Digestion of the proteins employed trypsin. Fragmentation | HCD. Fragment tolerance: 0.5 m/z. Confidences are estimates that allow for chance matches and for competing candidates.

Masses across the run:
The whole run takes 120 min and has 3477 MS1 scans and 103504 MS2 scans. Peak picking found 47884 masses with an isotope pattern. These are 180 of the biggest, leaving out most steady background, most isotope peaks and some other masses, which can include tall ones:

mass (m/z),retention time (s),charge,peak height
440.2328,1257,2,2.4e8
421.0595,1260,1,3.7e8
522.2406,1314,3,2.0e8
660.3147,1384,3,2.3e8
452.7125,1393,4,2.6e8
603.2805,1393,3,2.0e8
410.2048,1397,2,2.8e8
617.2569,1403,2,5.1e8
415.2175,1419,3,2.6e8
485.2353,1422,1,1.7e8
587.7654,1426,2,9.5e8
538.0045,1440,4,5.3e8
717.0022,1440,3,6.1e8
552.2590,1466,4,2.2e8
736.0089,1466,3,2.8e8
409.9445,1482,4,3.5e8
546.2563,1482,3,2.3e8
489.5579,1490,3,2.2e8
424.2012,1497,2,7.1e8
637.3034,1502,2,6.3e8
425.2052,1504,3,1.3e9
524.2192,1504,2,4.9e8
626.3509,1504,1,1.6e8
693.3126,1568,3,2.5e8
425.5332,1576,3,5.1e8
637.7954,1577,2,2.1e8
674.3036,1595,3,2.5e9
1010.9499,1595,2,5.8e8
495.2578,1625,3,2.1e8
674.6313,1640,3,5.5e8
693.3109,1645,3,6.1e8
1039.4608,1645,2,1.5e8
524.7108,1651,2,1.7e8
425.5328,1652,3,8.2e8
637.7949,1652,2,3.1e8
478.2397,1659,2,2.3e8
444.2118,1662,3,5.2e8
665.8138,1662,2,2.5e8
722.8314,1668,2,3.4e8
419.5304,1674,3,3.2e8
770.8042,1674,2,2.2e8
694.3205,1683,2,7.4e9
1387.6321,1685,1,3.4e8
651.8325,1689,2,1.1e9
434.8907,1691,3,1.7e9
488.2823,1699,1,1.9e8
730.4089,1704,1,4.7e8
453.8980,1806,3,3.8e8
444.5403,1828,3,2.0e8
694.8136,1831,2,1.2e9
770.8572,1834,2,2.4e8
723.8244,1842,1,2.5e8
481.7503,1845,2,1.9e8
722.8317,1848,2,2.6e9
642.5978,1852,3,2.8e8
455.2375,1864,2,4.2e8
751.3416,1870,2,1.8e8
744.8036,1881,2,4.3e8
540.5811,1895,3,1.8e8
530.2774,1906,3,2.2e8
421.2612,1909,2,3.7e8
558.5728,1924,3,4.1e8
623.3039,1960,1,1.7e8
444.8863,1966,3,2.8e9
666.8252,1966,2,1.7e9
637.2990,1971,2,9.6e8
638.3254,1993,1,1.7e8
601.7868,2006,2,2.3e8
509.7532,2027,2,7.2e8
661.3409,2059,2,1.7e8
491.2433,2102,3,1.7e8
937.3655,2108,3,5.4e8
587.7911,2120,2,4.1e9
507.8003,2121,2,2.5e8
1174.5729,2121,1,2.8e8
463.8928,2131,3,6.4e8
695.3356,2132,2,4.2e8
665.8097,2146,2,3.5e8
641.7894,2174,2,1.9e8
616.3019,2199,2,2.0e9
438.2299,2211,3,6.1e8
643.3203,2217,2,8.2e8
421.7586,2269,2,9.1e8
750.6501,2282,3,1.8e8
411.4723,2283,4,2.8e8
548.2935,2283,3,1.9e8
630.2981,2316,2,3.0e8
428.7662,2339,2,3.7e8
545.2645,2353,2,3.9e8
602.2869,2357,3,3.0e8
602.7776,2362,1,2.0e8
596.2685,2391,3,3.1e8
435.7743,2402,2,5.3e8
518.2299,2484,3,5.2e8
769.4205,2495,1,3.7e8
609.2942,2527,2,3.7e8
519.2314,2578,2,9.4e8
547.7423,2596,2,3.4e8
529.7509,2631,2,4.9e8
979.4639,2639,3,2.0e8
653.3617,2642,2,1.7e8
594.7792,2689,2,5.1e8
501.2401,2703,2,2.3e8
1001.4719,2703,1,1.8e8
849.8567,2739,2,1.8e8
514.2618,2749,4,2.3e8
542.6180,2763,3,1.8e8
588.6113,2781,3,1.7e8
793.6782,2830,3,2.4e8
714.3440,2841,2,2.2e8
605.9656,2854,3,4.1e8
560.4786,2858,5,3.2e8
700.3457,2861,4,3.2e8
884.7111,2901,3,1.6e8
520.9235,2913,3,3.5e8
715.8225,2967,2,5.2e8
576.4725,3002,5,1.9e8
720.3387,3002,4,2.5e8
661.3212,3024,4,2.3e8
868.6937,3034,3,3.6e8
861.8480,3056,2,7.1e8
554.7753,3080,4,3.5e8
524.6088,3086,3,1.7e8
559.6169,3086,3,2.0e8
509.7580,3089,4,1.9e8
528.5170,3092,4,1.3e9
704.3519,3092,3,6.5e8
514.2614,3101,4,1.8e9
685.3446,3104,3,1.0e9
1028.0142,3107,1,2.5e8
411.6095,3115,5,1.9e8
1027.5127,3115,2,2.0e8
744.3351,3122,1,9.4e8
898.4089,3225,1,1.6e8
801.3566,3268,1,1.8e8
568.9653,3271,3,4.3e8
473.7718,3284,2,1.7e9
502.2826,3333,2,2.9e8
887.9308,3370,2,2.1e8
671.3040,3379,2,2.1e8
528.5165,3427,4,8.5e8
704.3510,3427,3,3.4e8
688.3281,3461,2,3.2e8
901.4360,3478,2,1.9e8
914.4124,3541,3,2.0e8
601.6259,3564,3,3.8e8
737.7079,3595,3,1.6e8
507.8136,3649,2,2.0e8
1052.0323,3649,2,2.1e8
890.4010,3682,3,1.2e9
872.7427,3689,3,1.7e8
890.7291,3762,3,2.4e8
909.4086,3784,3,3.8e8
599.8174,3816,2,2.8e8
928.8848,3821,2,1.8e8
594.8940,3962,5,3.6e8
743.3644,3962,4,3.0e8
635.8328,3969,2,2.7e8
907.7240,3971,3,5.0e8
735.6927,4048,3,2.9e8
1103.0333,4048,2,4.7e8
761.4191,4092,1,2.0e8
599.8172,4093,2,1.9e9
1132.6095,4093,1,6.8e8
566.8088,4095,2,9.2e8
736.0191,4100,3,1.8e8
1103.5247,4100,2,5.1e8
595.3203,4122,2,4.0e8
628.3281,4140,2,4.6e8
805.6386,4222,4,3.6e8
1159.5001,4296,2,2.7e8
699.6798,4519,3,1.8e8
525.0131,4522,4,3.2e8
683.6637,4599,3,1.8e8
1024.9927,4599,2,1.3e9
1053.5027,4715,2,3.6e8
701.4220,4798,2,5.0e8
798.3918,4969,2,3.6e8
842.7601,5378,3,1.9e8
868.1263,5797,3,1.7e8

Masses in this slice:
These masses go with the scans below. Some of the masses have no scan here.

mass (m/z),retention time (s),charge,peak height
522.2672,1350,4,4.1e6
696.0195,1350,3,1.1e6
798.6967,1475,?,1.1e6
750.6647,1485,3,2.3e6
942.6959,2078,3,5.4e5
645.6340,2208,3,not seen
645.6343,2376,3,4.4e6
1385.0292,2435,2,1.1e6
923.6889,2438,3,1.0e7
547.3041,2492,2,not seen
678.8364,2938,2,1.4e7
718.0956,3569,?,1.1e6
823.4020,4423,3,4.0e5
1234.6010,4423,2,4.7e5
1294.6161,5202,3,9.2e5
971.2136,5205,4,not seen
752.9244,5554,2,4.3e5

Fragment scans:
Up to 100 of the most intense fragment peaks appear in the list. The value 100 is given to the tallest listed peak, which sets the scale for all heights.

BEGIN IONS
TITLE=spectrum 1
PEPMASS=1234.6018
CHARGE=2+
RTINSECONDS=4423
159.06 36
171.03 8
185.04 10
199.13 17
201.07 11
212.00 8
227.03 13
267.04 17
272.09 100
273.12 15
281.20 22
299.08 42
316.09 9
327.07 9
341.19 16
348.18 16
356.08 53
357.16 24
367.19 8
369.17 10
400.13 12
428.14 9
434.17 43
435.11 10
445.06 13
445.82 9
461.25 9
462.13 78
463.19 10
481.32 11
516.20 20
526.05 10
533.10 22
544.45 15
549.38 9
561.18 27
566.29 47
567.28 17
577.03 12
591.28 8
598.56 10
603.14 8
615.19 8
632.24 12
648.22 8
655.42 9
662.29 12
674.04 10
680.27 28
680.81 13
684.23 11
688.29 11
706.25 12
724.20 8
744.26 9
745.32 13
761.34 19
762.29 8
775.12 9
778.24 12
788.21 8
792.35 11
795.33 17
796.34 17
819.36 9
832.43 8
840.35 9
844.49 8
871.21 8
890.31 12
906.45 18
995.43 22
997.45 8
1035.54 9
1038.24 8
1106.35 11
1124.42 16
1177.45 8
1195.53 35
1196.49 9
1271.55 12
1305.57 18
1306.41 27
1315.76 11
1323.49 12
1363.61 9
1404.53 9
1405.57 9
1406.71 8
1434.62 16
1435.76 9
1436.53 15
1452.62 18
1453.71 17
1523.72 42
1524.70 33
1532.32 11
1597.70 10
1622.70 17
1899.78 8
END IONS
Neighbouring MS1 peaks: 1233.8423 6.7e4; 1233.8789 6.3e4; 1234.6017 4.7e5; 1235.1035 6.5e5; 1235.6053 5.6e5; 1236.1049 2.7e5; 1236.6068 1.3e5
Interpretation: TGLIPSNYVAEQAESIDNPLHEA
How sure: secure, 99%
Peak identities:
159.06: b2
201.07: y2-18
272.09: b3
356.08: y3
367.19: b4-18
566.29: y5
567.28: y5 13C
655.42: a7
662.29: y6-18 or y12^2
680.27: y6
795.33: y7
995.43: y9
1124.42: y10
1195.53: y11
1196.49: y11 13C
1305.57: y12-18
1323.49: y12
1434.62: y13-18
1435.76: y13-18 13C
1452.62: y13
1453.71: y13 13C
1523.72: y14
1524.70: y14 13C
1622.70: y15
1899.78: y17

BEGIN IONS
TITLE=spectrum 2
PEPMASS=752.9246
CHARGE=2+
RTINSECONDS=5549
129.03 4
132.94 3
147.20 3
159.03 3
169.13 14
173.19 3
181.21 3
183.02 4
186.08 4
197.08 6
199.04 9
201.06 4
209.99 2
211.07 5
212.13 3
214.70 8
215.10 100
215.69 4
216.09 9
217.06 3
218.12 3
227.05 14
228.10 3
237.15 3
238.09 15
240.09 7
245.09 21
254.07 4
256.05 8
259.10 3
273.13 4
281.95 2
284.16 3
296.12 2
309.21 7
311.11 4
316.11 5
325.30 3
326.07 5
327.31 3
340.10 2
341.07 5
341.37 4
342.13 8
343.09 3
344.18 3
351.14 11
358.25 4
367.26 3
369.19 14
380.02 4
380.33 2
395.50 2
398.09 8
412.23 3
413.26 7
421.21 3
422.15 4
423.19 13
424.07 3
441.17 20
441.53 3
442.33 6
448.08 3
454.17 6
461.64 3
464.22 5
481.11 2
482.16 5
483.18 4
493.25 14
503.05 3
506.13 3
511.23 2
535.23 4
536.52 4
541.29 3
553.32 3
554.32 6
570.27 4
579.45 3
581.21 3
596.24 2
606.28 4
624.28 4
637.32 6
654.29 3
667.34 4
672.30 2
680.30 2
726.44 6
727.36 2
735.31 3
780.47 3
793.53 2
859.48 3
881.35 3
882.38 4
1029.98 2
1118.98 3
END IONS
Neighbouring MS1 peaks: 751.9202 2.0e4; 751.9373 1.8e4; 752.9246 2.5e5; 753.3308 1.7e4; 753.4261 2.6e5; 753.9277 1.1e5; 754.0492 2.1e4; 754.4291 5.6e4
Interpretation: AAPASILPFPVPEPV
How sure: secure, 99%
Peak identities:
197.08: y2-18
215.10: y2
240.09: b3
311.11: b4
344.18: y3
398.09: b5
423.19: y4-18
424.07: y4-18 13C
441.17: y4
493.25: b6-18
511.23: b6
606.28: b7-18
624.28: b7
637.32: y6
881.35: y8

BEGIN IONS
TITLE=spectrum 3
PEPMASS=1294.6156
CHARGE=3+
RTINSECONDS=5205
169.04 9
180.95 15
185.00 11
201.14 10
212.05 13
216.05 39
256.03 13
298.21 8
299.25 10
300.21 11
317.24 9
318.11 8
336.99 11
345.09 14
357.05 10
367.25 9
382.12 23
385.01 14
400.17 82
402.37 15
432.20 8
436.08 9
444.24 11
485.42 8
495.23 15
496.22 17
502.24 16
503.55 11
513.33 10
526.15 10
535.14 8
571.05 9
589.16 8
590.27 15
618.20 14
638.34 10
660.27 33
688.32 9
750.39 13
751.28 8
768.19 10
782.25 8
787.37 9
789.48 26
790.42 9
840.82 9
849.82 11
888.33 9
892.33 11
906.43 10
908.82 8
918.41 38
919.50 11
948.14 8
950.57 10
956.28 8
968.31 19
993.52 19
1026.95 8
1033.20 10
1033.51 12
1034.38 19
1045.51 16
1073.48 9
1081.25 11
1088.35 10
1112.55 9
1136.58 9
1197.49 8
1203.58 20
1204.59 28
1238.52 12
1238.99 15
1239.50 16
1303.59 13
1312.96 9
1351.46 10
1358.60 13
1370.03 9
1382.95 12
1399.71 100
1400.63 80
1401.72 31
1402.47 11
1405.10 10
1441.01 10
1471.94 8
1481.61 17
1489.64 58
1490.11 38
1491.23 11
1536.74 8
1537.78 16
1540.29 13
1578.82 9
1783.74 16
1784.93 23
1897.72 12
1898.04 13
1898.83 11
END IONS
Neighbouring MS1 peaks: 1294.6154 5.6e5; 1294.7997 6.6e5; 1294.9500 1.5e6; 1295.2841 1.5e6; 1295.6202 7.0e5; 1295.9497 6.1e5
Interpretation: SQTTISWTPFQESSEYIISC(cam)HPVGIDEEPLQFR
How sure: secure, 99%
Peak identities:
216.05: b2
317.24: b3
400.17: b4-18
432.20: y3-18
590.27: a6
618.20: b6
660.27: y5
789.48: y6
790.42: y6 13C
888.33: b8-17
918.41: y7
919.50: y7 13C
993.52: b17^2
1026.95: y26^3
1033.51: y8
1203.58: y10
1238.52: y21^2
1303.59: y22^2
1399.71: y12
1400.63: y12 13C
1489.64: y25^2
1536.74: y13
1783.74: y15
1898.04: y32^2

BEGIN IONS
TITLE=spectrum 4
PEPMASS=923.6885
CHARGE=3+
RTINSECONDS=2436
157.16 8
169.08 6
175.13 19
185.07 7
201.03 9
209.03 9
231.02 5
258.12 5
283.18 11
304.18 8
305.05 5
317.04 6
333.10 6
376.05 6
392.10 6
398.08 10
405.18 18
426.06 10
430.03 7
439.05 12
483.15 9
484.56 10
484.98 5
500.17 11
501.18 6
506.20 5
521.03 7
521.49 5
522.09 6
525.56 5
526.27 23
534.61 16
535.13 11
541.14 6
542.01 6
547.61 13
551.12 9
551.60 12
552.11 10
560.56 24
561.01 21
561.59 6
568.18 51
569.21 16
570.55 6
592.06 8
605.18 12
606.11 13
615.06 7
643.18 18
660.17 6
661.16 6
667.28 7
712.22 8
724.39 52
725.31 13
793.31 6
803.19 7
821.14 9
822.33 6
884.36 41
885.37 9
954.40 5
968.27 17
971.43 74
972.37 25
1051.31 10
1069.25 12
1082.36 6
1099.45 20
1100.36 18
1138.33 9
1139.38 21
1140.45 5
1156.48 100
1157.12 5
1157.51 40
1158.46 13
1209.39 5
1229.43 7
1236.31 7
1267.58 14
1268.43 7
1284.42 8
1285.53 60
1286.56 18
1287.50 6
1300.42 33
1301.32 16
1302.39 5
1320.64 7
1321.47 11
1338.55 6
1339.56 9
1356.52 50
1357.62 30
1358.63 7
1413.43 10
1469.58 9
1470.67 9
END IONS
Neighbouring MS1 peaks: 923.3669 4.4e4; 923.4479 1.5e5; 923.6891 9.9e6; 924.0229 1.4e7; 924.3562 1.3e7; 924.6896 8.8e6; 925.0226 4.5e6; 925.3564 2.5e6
Interpretation: EPGC(cam)GC(cam)C(cam)M(ox)TC(cam)ALAEGQSC(cam)GVYTER
How sure: secure, 99%
Peak identities:
157.16: y1-18
175.13: y1
209.03: b2-18
304.18: y2
405.18: y3
426.06: b4-18
483.15: b5-18
501.18: b5
535.13: b9^2
568.18: y4
569.21: y4 13C
643.18: b6-18
661.16: b6
667.28: y5
724.39: y6
725.31: y6 13C
803.19: b7-18
821.14: b7
884.36: y7
885.37: y7 13C
954.40: y8-17
968.27: b8
971.43: y8
972.37: y8 13C
1051.31: b9-18
1069.25: b9
1099.45: y9
1139.38: y10-17
1140.45: y10-17 13C
1156.48: y10
1229.43: b10
1267.58: y11-18
1268.43: y11-18 13C
1285.53: y11
1286.56: y11 13C
1300.42: b11
1301.32: b11 13C
1320.64: y23^2
1338.55: y12-18
1339.56: y12-17
1356.52: y12
1357.62: y12 13C
1413.43: b12
1469.58: y13
1470.67: y13 13C

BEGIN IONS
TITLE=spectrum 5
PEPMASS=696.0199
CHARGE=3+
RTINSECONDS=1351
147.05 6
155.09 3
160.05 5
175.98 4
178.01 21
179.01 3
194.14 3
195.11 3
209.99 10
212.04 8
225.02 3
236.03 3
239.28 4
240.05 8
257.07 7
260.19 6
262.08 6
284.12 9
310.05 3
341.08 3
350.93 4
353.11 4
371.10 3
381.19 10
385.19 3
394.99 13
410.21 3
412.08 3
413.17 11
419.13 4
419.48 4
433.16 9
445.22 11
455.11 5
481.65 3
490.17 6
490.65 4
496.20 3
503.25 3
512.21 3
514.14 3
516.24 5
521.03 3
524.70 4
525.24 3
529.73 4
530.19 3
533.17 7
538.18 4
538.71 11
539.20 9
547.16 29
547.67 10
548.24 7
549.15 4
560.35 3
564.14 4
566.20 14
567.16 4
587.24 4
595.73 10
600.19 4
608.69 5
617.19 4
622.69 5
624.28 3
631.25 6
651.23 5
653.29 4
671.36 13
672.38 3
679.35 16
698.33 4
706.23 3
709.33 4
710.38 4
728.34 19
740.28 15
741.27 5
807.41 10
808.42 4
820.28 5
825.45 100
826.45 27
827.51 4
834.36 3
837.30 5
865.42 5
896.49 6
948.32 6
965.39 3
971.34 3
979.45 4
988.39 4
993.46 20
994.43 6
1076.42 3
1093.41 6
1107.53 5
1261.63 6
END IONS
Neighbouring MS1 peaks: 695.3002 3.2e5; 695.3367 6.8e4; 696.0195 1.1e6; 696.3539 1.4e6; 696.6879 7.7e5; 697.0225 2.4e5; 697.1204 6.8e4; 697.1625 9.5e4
Interpretation: KQQQQSHNNPAPGPEGQLK
How sure: secure, 99%
Peak identities:
147.05: y1
260.19: y2
385.19: b3
413.17: y8^2
433.16: b7^2
445.22: y4
496.20: b4-17
538.71: b9-17^2 or b9-18^2
547.16: b9^2
595.73: b10^2
624.28: b5-17
631.25: b11^2
671.36: y6
672.38: y6 13C
728.34: y7 or b6
807.41: y8-18
825.45: y8
826.45: y8 13C
865.42: b7
896.49: y9
993.46: y10
994.43: y10 13C
1093.41: b9
1107.53: y11
1261.63: b11

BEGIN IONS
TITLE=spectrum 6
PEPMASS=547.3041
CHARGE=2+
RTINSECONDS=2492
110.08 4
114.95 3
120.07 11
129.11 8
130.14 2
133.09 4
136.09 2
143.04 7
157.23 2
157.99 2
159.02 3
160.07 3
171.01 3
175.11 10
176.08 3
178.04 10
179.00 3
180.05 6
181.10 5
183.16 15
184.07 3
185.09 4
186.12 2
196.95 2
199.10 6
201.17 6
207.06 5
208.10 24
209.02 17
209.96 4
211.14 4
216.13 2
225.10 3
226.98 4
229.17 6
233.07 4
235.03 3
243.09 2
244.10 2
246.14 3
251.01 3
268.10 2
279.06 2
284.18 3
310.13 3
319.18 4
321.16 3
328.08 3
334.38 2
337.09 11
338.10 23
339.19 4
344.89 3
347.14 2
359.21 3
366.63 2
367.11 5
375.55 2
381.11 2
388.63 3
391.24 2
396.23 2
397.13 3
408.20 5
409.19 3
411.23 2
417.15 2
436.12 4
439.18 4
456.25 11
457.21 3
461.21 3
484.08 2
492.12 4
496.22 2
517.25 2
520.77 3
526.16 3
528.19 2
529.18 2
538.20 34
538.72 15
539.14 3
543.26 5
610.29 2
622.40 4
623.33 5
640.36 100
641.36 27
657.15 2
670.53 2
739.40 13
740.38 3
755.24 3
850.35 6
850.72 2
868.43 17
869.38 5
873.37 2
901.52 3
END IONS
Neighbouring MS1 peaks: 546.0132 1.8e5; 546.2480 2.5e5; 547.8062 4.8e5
Interpretation: QPEVPSPLAR
How sure: secure, 99%
Peak identities:
175.11: y1
208.10: b2-18
246.14: y2
337.09: b3-18
338.10: b3-17
359.21: y3
436.12: b4-18
456.25: y4
457.21: y4 13C
538.20: prec-18^2
543.26: y5
622.40: y6-18
623.33: y6-17
640.36: y6
641.36: y6 13C
739.40: y7
740.38: y7 13C
868.43: y8
869.38: y8 13C
901.52: b9-18

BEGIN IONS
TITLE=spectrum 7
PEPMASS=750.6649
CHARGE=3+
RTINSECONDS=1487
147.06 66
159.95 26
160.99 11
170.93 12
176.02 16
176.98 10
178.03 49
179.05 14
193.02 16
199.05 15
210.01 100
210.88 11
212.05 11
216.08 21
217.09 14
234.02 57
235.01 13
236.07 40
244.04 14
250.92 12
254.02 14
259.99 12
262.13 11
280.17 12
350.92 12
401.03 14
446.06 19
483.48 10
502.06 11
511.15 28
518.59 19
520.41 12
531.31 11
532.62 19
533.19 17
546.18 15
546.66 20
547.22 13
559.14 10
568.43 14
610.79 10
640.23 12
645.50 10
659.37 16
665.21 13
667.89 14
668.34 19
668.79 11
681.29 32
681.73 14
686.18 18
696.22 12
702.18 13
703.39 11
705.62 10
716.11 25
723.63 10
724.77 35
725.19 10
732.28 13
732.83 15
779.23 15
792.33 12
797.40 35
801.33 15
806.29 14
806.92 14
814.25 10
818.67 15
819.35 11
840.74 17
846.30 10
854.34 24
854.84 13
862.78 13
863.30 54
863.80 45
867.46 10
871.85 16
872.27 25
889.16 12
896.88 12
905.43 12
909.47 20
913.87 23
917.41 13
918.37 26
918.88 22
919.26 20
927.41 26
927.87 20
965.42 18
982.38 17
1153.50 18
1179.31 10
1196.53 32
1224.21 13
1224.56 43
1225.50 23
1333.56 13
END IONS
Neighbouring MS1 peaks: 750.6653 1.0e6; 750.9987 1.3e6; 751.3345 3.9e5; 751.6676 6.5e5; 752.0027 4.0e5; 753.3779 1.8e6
Interpretation: RPGAEPGNEGSTAHSYNQYSQ
How sure: secure, 99%
Peak identities:
147.06: y1
216.08: y2-18
234.02: y2
236.07: b2-18
254.02: b2
511.15: b5
665.21: b7
681.29: b14^2
724.77: b15^2
779.23: b8
797.40: b16-18^2
806.29: b16^2
863.30: b17^2
872.27: y7-17
889.16: y7
927.41: b18^2
965.42: b10
1153.50: b12
1224.56: b13
1225.50: b13 13C

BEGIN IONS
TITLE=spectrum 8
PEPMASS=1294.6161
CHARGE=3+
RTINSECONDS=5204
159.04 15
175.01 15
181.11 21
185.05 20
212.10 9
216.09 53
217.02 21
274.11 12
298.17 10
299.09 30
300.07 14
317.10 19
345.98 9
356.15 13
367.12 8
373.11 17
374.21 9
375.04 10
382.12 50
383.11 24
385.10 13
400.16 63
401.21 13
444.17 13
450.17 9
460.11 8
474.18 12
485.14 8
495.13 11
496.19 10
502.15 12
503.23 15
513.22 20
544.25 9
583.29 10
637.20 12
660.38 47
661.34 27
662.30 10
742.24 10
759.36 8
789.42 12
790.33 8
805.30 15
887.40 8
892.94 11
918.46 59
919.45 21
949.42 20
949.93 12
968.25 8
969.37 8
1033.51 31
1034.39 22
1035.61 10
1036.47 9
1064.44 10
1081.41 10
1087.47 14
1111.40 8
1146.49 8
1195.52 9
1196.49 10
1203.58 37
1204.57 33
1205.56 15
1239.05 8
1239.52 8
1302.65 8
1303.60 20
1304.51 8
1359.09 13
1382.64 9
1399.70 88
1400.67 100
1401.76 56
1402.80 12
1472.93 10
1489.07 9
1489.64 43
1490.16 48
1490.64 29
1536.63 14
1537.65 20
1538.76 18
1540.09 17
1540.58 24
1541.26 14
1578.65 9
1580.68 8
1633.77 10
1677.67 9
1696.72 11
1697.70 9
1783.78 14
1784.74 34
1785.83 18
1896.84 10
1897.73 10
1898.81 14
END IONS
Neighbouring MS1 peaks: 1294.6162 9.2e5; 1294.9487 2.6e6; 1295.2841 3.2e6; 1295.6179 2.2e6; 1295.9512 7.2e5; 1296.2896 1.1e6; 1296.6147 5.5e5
The same precursor as scan 3 and at about the same time. The peaks in common include that scan's y7, y8, y10, y12, y13, y15, y22^2 and y25^2.
Interpretation: SQTTISWTPFQESSEYIISC(cam)HPVGIDEEPLQFR
How sure: secure, 99%
Peak identities:
159.04: imm. W
175.01: y1
216.09: b2
299.09: b3-18
317.10: b3
400.16: b4-18
401.21: b4-18 13C
450.17: y3
460.11: y7^2
503.23: a5
513.22: b5-18
660.38: y5
789.42: y6
790.33: y6 13C
887.40: b8-18
918.46: y7
919.45: y7 13C
949.42: y16^2
1033.51: y8
1034.39: y8 13C
1087.47: y18^2
1146.49: y9
1195.52: y20^2
1203.58: y10
1204.57: y10 13C
1239.05: y21^2
1302.65: y11
1303.60: y22^2
1382.64: y12-17
1399.70: y12
1489.64: y25^2
1536.63: y13
1540.09: y26^2
1580.68: b14
1696.72: y14
1697.70: y14 13C
1783.78: y15
1896.84: y16
1897.73: y16 13C

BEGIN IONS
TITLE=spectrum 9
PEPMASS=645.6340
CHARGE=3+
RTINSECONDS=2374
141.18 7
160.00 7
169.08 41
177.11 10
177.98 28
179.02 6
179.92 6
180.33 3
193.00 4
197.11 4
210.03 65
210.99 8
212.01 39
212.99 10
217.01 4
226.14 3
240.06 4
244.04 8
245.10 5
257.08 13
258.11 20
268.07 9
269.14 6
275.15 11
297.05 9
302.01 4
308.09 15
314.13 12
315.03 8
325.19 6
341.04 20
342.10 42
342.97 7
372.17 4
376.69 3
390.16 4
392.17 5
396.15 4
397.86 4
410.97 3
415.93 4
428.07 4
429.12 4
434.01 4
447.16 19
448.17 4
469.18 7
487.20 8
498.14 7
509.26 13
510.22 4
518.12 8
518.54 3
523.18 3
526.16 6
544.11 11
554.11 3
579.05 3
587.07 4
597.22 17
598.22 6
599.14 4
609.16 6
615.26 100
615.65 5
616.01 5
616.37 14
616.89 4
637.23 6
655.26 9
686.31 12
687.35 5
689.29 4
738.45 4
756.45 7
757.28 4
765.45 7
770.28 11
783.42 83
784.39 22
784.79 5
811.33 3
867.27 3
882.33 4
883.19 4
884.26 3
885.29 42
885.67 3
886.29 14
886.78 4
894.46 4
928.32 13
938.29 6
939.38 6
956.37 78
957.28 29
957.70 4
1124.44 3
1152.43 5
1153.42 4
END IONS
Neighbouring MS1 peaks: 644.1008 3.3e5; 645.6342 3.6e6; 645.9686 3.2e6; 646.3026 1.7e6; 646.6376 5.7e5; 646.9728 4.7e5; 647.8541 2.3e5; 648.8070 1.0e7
Interpretation: FH(cam)PDTDDAPVPAPAGDQK
How sure: uncertain, 45%
Alternative assignments: (cam)-FHPDTDDAPVPAPAGDQK (outside chance, 30%)
The peaks do not settle the modification site.
Peak identities (first sequence):
257.08: y2-18
258.11: y2-17
275.15: y2
308.09: y6^2
314.13: a2
342.10: b2
372.17: y3-18
390.16: y3
447.16: y4
448.17: y4 13C
554.11: b4
597.22: y6-18
615.26: y6
637.23: b5-18
655.26: b5
686.31: y7
687.35: y7 13C
770.28: b6
783.42: y8
784.39: y8 13C
867.27: b7-18
882.33: y9
885.29: b7
894.46: y17^2
928.32: a8
938.29: b8-18
956.37: b8
957.28: b8 13C
1152.43: b10
1153.42: b10 13C

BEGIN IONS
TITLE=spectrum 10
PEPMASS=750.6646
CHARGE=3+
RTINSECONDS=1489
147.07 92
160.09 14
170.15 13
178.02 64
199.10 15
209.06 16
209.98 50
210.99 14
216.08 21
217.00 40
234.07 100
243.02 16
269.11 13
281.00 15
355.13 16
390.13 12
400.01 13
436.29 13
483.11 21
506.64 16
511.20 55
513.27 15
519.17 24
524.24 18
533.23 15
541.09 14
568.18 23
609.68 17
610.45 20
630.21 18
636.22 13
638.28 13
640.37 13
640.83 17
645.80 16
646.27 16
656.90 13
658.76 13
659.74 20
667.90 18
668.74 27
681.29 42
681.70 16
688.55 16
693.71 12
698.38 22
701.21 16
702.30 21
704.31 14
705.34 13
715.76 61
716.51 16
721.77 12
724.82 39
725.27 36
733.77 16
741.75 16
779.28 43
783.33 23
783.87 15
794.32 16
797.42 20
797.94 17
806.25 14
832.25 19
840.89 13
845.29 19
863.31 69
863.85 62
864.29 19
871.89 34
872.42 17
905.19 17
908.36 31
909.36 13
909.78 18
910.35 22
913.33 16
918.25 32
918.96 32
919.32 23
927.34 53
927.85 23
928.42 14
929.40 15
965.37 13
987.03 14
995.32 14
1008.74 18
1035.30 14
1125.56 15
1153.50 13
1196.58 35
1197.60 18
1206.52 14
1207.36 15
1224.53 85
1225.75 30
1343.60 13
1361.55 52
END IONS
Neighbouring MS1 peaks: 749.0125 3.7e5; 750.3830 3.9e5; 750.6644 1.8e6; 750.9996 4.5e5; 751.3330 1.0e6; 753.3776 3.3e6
The same precursor as scan 7 and at about the same time. Shared peaks include that scan's b13, b14^2, b15^2, b16^2, b17^2, b18^2, y1 and y2.
Interpretation: RPGAEPGNEGSTAHSYNQYSQ
How sure: secure, 99%
Peak identities:
147.07: y1
216.08: y2-18
217.00: y2-17
234.07: y2
390.13: b8^2
511.20: b5
681.29: b14^2
715.76: b15-18^2
724.82: b15^2
779.28: b8
797.42: b16-18^2
806.25: b16^2
863.31: b17^2
908.36: b9
909.36: b9 13C
927.34: b18^2
965.37: b10
1153.50: b12
1206.52: b13-18
1224.53: b13
1343.60: b14-18
1361.55: b14

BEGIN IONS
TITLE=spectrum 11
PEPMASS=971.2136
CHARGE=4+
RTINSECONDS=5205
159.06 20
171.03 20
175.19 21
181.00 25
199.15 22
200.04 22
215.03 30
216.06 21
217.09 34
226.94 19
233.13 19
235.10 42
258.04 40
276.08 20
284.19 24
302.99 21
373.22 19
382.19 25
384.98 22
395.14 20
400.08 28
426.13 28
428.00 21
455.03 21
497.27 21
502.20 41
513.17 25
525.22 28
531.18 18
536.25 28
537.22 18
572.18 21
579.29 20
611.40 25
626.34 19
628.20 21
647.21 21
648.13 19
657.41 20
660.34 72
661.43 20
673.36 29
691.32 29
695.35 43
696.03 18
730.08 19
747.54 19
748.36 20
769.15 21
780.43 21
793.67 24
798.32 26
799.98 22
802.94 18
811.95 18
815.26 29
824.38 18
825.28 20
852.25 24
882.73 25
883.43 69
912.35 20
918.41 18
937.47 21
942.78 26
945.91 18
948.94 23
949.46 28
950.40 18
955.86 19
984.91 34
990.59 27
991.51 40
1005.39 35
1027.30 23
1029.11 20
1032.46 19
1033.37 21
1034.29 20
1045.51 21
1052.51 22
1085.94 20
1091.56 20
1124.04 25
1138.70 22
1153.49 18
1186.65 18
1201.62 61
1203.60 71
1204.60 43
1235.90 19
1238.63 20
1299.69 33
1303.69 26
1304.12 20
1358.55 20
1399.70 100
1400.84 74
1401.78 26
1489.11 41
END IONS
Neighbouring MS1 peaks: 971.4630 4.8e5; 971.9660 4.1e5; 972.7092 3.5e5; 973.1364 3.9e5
Same neutral mass as scan 3, at another charge and at about the same time. The peaks in common include that scan's y5, y7, y8, y10, y12 and y21^2.
Interpretation: SQTTISWTPFQESSEYIISC(cam)HPVGIDEEPLQFR
How sure: probable, 90%
Peak identities:
159.06: imm. W
175.19: y1
199.15: b2-17
400.08: b4-18
531.18: b5
660.34: y5
661.43: y5 13C
918.41: y7
948.94: y16^2
1005.39: y17^2
1033.37: y8
1203.60: y10
1204.60: y10 13C
1238.63: y21^2
1399.70: y12
1400.84: y12 13C
1489.11: y25^2

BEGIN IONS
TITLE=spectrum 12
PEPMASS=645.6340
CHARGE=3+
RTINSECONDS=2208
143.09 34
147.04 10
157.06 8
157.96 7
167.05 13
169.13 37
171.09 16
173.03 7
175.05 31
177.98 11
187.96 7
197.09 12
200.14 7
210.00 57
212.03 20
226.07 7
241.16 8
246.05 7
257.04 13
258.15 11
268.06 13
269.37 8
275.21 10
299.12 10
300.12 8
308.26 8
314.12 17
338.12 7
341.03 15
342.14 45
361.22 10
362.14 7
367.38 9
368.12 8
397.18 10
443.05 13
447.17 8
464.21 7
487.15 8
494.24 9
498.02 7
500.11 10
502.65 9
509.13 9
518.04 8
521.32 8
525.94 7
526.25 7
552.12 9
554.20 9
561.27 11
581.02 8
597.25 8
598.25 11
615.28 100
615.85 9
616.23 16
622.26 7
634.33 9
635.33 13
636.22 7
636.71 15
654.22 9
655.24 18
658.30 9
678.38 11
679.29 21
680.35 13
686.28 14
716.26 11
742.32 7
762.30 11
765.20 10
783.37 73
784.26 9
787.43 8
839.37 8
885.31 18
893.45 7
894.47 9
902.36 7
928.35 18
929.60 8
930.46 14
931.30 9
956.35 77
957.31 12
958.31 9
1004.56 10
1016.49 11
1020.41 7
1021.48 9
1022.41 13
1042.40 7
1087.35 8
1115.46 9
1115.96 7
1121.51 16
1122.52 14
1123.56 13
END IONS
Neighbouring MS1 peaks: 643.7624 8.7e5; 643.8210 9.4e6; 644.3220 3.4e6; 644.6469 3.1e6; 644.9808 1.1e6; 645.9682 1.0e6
Interpretation: (cam)-FHPDTDDAPVPAPAGDQK
How sure: uncertain, 55%
Alternative assignments: FH(cam)PDTDDAPVPAPAGDQK (outside chance, 20%)
The peaks do not settle the modification site.
Peak identities (first sequence):
147.04: y1
275.21: y2
308.26: y6^2
314.12: a2
342.14: b2
447.17: y4
525.94: y11^2
554.20: b4
597.25: y6-18
598.25: y6-17
615.28: y6
655.24: b5
686.28: y7
742.32: a6
783.37: y8
784.26: y8 13C
885.31: b7
928.35: a8
956.35: b8
957.31: b8 13C

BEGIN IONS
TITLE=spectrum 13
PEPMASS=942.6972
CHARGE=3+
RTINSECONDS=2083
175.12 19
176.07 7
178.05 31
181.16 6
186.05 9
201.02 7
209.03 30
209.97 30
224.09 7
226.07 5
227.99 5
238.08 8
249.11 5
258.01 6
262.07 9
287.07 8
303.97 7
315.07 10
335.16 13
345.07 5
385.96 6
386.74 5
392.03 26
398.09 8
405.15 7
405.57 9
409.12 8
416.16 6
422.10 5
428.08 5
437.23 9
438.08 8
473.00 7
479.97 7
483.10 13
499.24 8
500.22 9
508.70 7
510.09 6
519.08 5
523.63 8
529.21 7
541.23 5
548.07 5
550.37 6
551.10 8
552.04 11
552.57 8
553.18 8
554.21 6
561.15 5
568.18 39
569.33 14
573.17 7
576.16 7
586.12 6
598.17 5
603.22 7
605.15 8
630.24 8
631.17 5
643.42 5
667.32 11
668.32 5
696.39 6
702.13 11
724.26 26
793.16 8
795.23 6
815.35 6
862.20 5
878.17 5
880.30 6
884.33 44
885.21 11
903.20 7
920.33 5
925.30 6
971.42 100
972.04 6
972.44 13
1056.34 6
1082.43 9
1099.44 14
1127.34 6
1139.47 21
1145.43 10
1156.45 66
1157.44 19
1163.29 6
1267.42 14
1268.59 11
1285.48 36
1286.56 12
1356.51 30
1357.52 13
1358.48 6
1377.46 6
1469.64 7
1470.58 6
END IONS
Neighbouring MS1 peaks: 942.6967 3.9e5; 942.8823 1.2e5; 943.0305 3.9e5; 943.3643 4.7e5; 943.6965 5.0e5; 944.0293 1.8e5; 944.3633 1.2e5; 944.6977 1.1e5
Interpretation: E(cam)PGC(cam)GC(cam)C(cam)M(ox)TC(cam)ALAEGQSC(cam)GVYTER
How sure: outside chance, 20%
Alternative assignments: (cam)-EPGC(cam)GC(cam)C(cam)M(ox)TC(cam)ALAEGQSC(cam)GVYTER (outside chance, 10%)
The peaks do not settle the modification site.
Peak identities (first sequence):
175.12: y1
287.07: y2-17
405.15: y3
483.10: b4-18
551.10: y4-17
568.18: y4
569.33: y4 13C
667.32: y5
668.32: y5 13C
724.26: y6
878.17: b7
884.33: y7
885.21: y7 13C
971.42: y8
1082.43: y9-17
1099.44: y9
1139.47: y10-17
1156.45: y10
1157.44: y10 13C
1267.42: y11-18
1268.59: y11-18 13C
1285.48: y11
1286.56: y11 13C
1356.51: y12
1357.52: y12 13C
1469.64: y13

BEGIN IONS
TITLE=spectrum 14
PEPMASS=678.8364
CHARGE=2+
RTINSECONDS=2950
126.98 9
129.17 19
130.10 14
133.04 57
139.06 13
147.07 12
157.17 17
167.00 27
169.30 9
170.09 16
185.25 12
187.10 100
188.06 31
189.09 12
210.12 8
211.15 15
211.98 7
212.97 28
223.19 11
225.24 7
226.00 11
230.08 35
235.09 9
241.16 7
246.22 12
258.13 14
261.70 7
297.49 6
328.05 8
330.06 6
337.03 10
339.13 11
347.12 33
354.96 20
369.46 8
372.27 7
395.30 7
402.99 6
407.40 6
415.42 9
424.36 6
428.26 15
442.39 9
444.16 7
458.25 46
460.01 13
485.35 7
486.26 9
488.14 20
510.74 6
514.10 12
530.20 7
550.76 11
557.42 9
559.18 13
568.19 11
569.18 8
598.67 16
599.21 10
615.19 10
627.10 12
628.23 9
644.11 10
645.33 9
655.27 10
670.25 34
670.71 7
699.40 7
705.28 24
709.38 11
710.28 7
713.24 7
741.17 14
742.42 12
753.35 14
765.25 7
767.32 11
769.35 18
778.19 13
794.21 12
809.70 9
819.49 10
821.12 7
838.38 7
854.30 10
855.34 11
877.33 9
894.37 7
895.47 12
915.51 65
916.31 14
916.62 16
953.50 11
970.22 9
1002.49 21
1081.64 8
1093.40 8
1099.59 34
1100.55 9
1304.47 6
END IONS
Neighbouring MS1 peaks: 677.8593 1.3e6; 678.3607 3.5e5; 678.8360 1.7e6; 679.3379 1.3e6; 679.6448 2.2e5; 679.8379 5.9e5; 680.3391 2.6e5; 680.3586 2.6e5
Interpretation: C(cam)PPSPLGC(cam)ELVK
How sure: secure, 99%
Peak identities:
133.04: a1
147.07: y1
230.08: a2
246.22: y2
258.13: b2
337.03: b3-18
354.96: b3
458.25: y8^2
488.14: y4
670.25: prec-18^2
705.28: y6
709.38: b7
915.51: y8
916.31: y8 13C
1002.49: y9
1093.40: b10-18
1099.59: y10
1100.55: y10 13C

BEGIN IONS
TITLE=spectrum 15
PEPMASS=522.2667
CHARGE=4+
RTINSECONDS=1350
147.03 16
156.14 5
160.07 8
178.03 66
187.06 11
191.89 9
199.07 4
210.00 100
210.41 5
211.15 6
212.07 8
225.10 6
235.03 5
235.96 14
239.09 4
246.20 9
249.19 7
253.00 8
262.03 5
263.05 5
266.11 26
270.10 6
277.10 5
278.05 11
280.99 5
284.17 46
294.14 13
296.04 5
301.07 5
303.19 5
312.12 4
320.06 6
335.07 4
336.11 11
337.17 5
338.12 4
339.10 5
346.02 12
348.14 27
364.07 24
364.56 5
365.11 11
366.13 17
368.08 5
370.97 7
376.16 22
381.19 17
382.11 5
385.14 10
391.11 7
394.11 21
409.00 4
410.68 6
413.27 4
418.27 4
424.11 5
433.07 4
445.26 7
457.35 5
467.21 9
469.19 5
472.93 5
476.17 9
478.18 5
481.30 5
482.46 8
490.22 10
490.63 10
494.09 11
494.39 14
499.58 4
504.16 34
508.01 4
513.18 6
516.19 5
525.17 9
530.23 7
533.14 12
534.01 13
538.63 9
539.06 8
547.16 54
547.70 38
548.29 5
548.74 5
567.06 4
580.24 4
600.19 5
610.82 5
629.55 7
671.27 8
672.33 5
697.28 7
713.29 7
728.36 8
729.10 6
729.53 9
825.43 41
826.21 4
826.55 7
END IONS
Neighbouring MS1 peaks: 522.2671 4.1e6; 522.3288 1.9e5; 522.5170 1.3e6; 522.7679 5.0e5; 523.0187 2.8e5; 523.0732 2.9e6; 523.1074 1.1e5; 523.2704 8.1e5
Same neutral mass as scan 5, at another charge and at about the same time. The peaks in common include scan 5's b3, b9^2, y1, y4 and y8.
Interpretation: KQQQQSHNNPAPGPEGQLK
How sure: secure, 99%
Peak identities:
147.03: y1
385.14: b3
445.26: y4
490.22: b8^2
513.18: b4
547.16: b9^2
825.43: y8

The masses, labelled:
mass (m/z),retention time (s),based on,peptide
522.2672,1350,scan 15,KQQQQSHNNPAPGPEGQLK
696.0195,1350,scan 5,KQQQQSHNNPAPGPEGQLK
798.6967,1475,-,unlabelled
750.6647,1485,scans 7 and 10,RPGAEPGNEGSTAHSYNQYSQ
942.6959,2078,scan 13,E(cam)PGC(cam)GC(cam)C(cam)M(ox)TC(cam)ALAEGQSC(cam)GVYTER (only a guess)
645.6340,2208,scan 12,(cam)-FHPDTDDAPVPAPAGDQK (uncertain)
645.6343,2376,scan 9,FH(cam)PDTDDAPVPAPAGDQK (only a guess)
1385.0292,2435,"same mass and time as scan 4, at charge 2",EPGC(cam)GC(cam)C(cam)M(ox)TC(cam)ALAEGQSC(cam)GVYTER
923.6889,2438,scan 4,EPGC(cam)GC(cam)C(cam)M(ox)TC(cam)ALAEGQSC(cam)GVYTER
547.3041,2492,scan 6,QPEVPSPLAR
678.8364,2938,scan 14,C(cam)PPSPLGC(cam)ELVK
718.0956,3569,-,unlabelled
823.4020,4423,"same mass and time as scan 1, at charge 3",TGLIPSNYVAEQAESIDNPLHEA
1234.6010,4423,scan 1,TGLIPSNYVAEQAESIDNPLHEA
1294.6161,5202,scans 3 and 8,SQTTISWTPFQESSEYIISC(cam)HPVGIDEEPLQFR
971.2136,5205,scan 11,SQTTISWTPFQESSEYIISC(cam)HPVGIDEEPLQFR
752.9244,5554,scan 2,AAPASILPFPVPEPV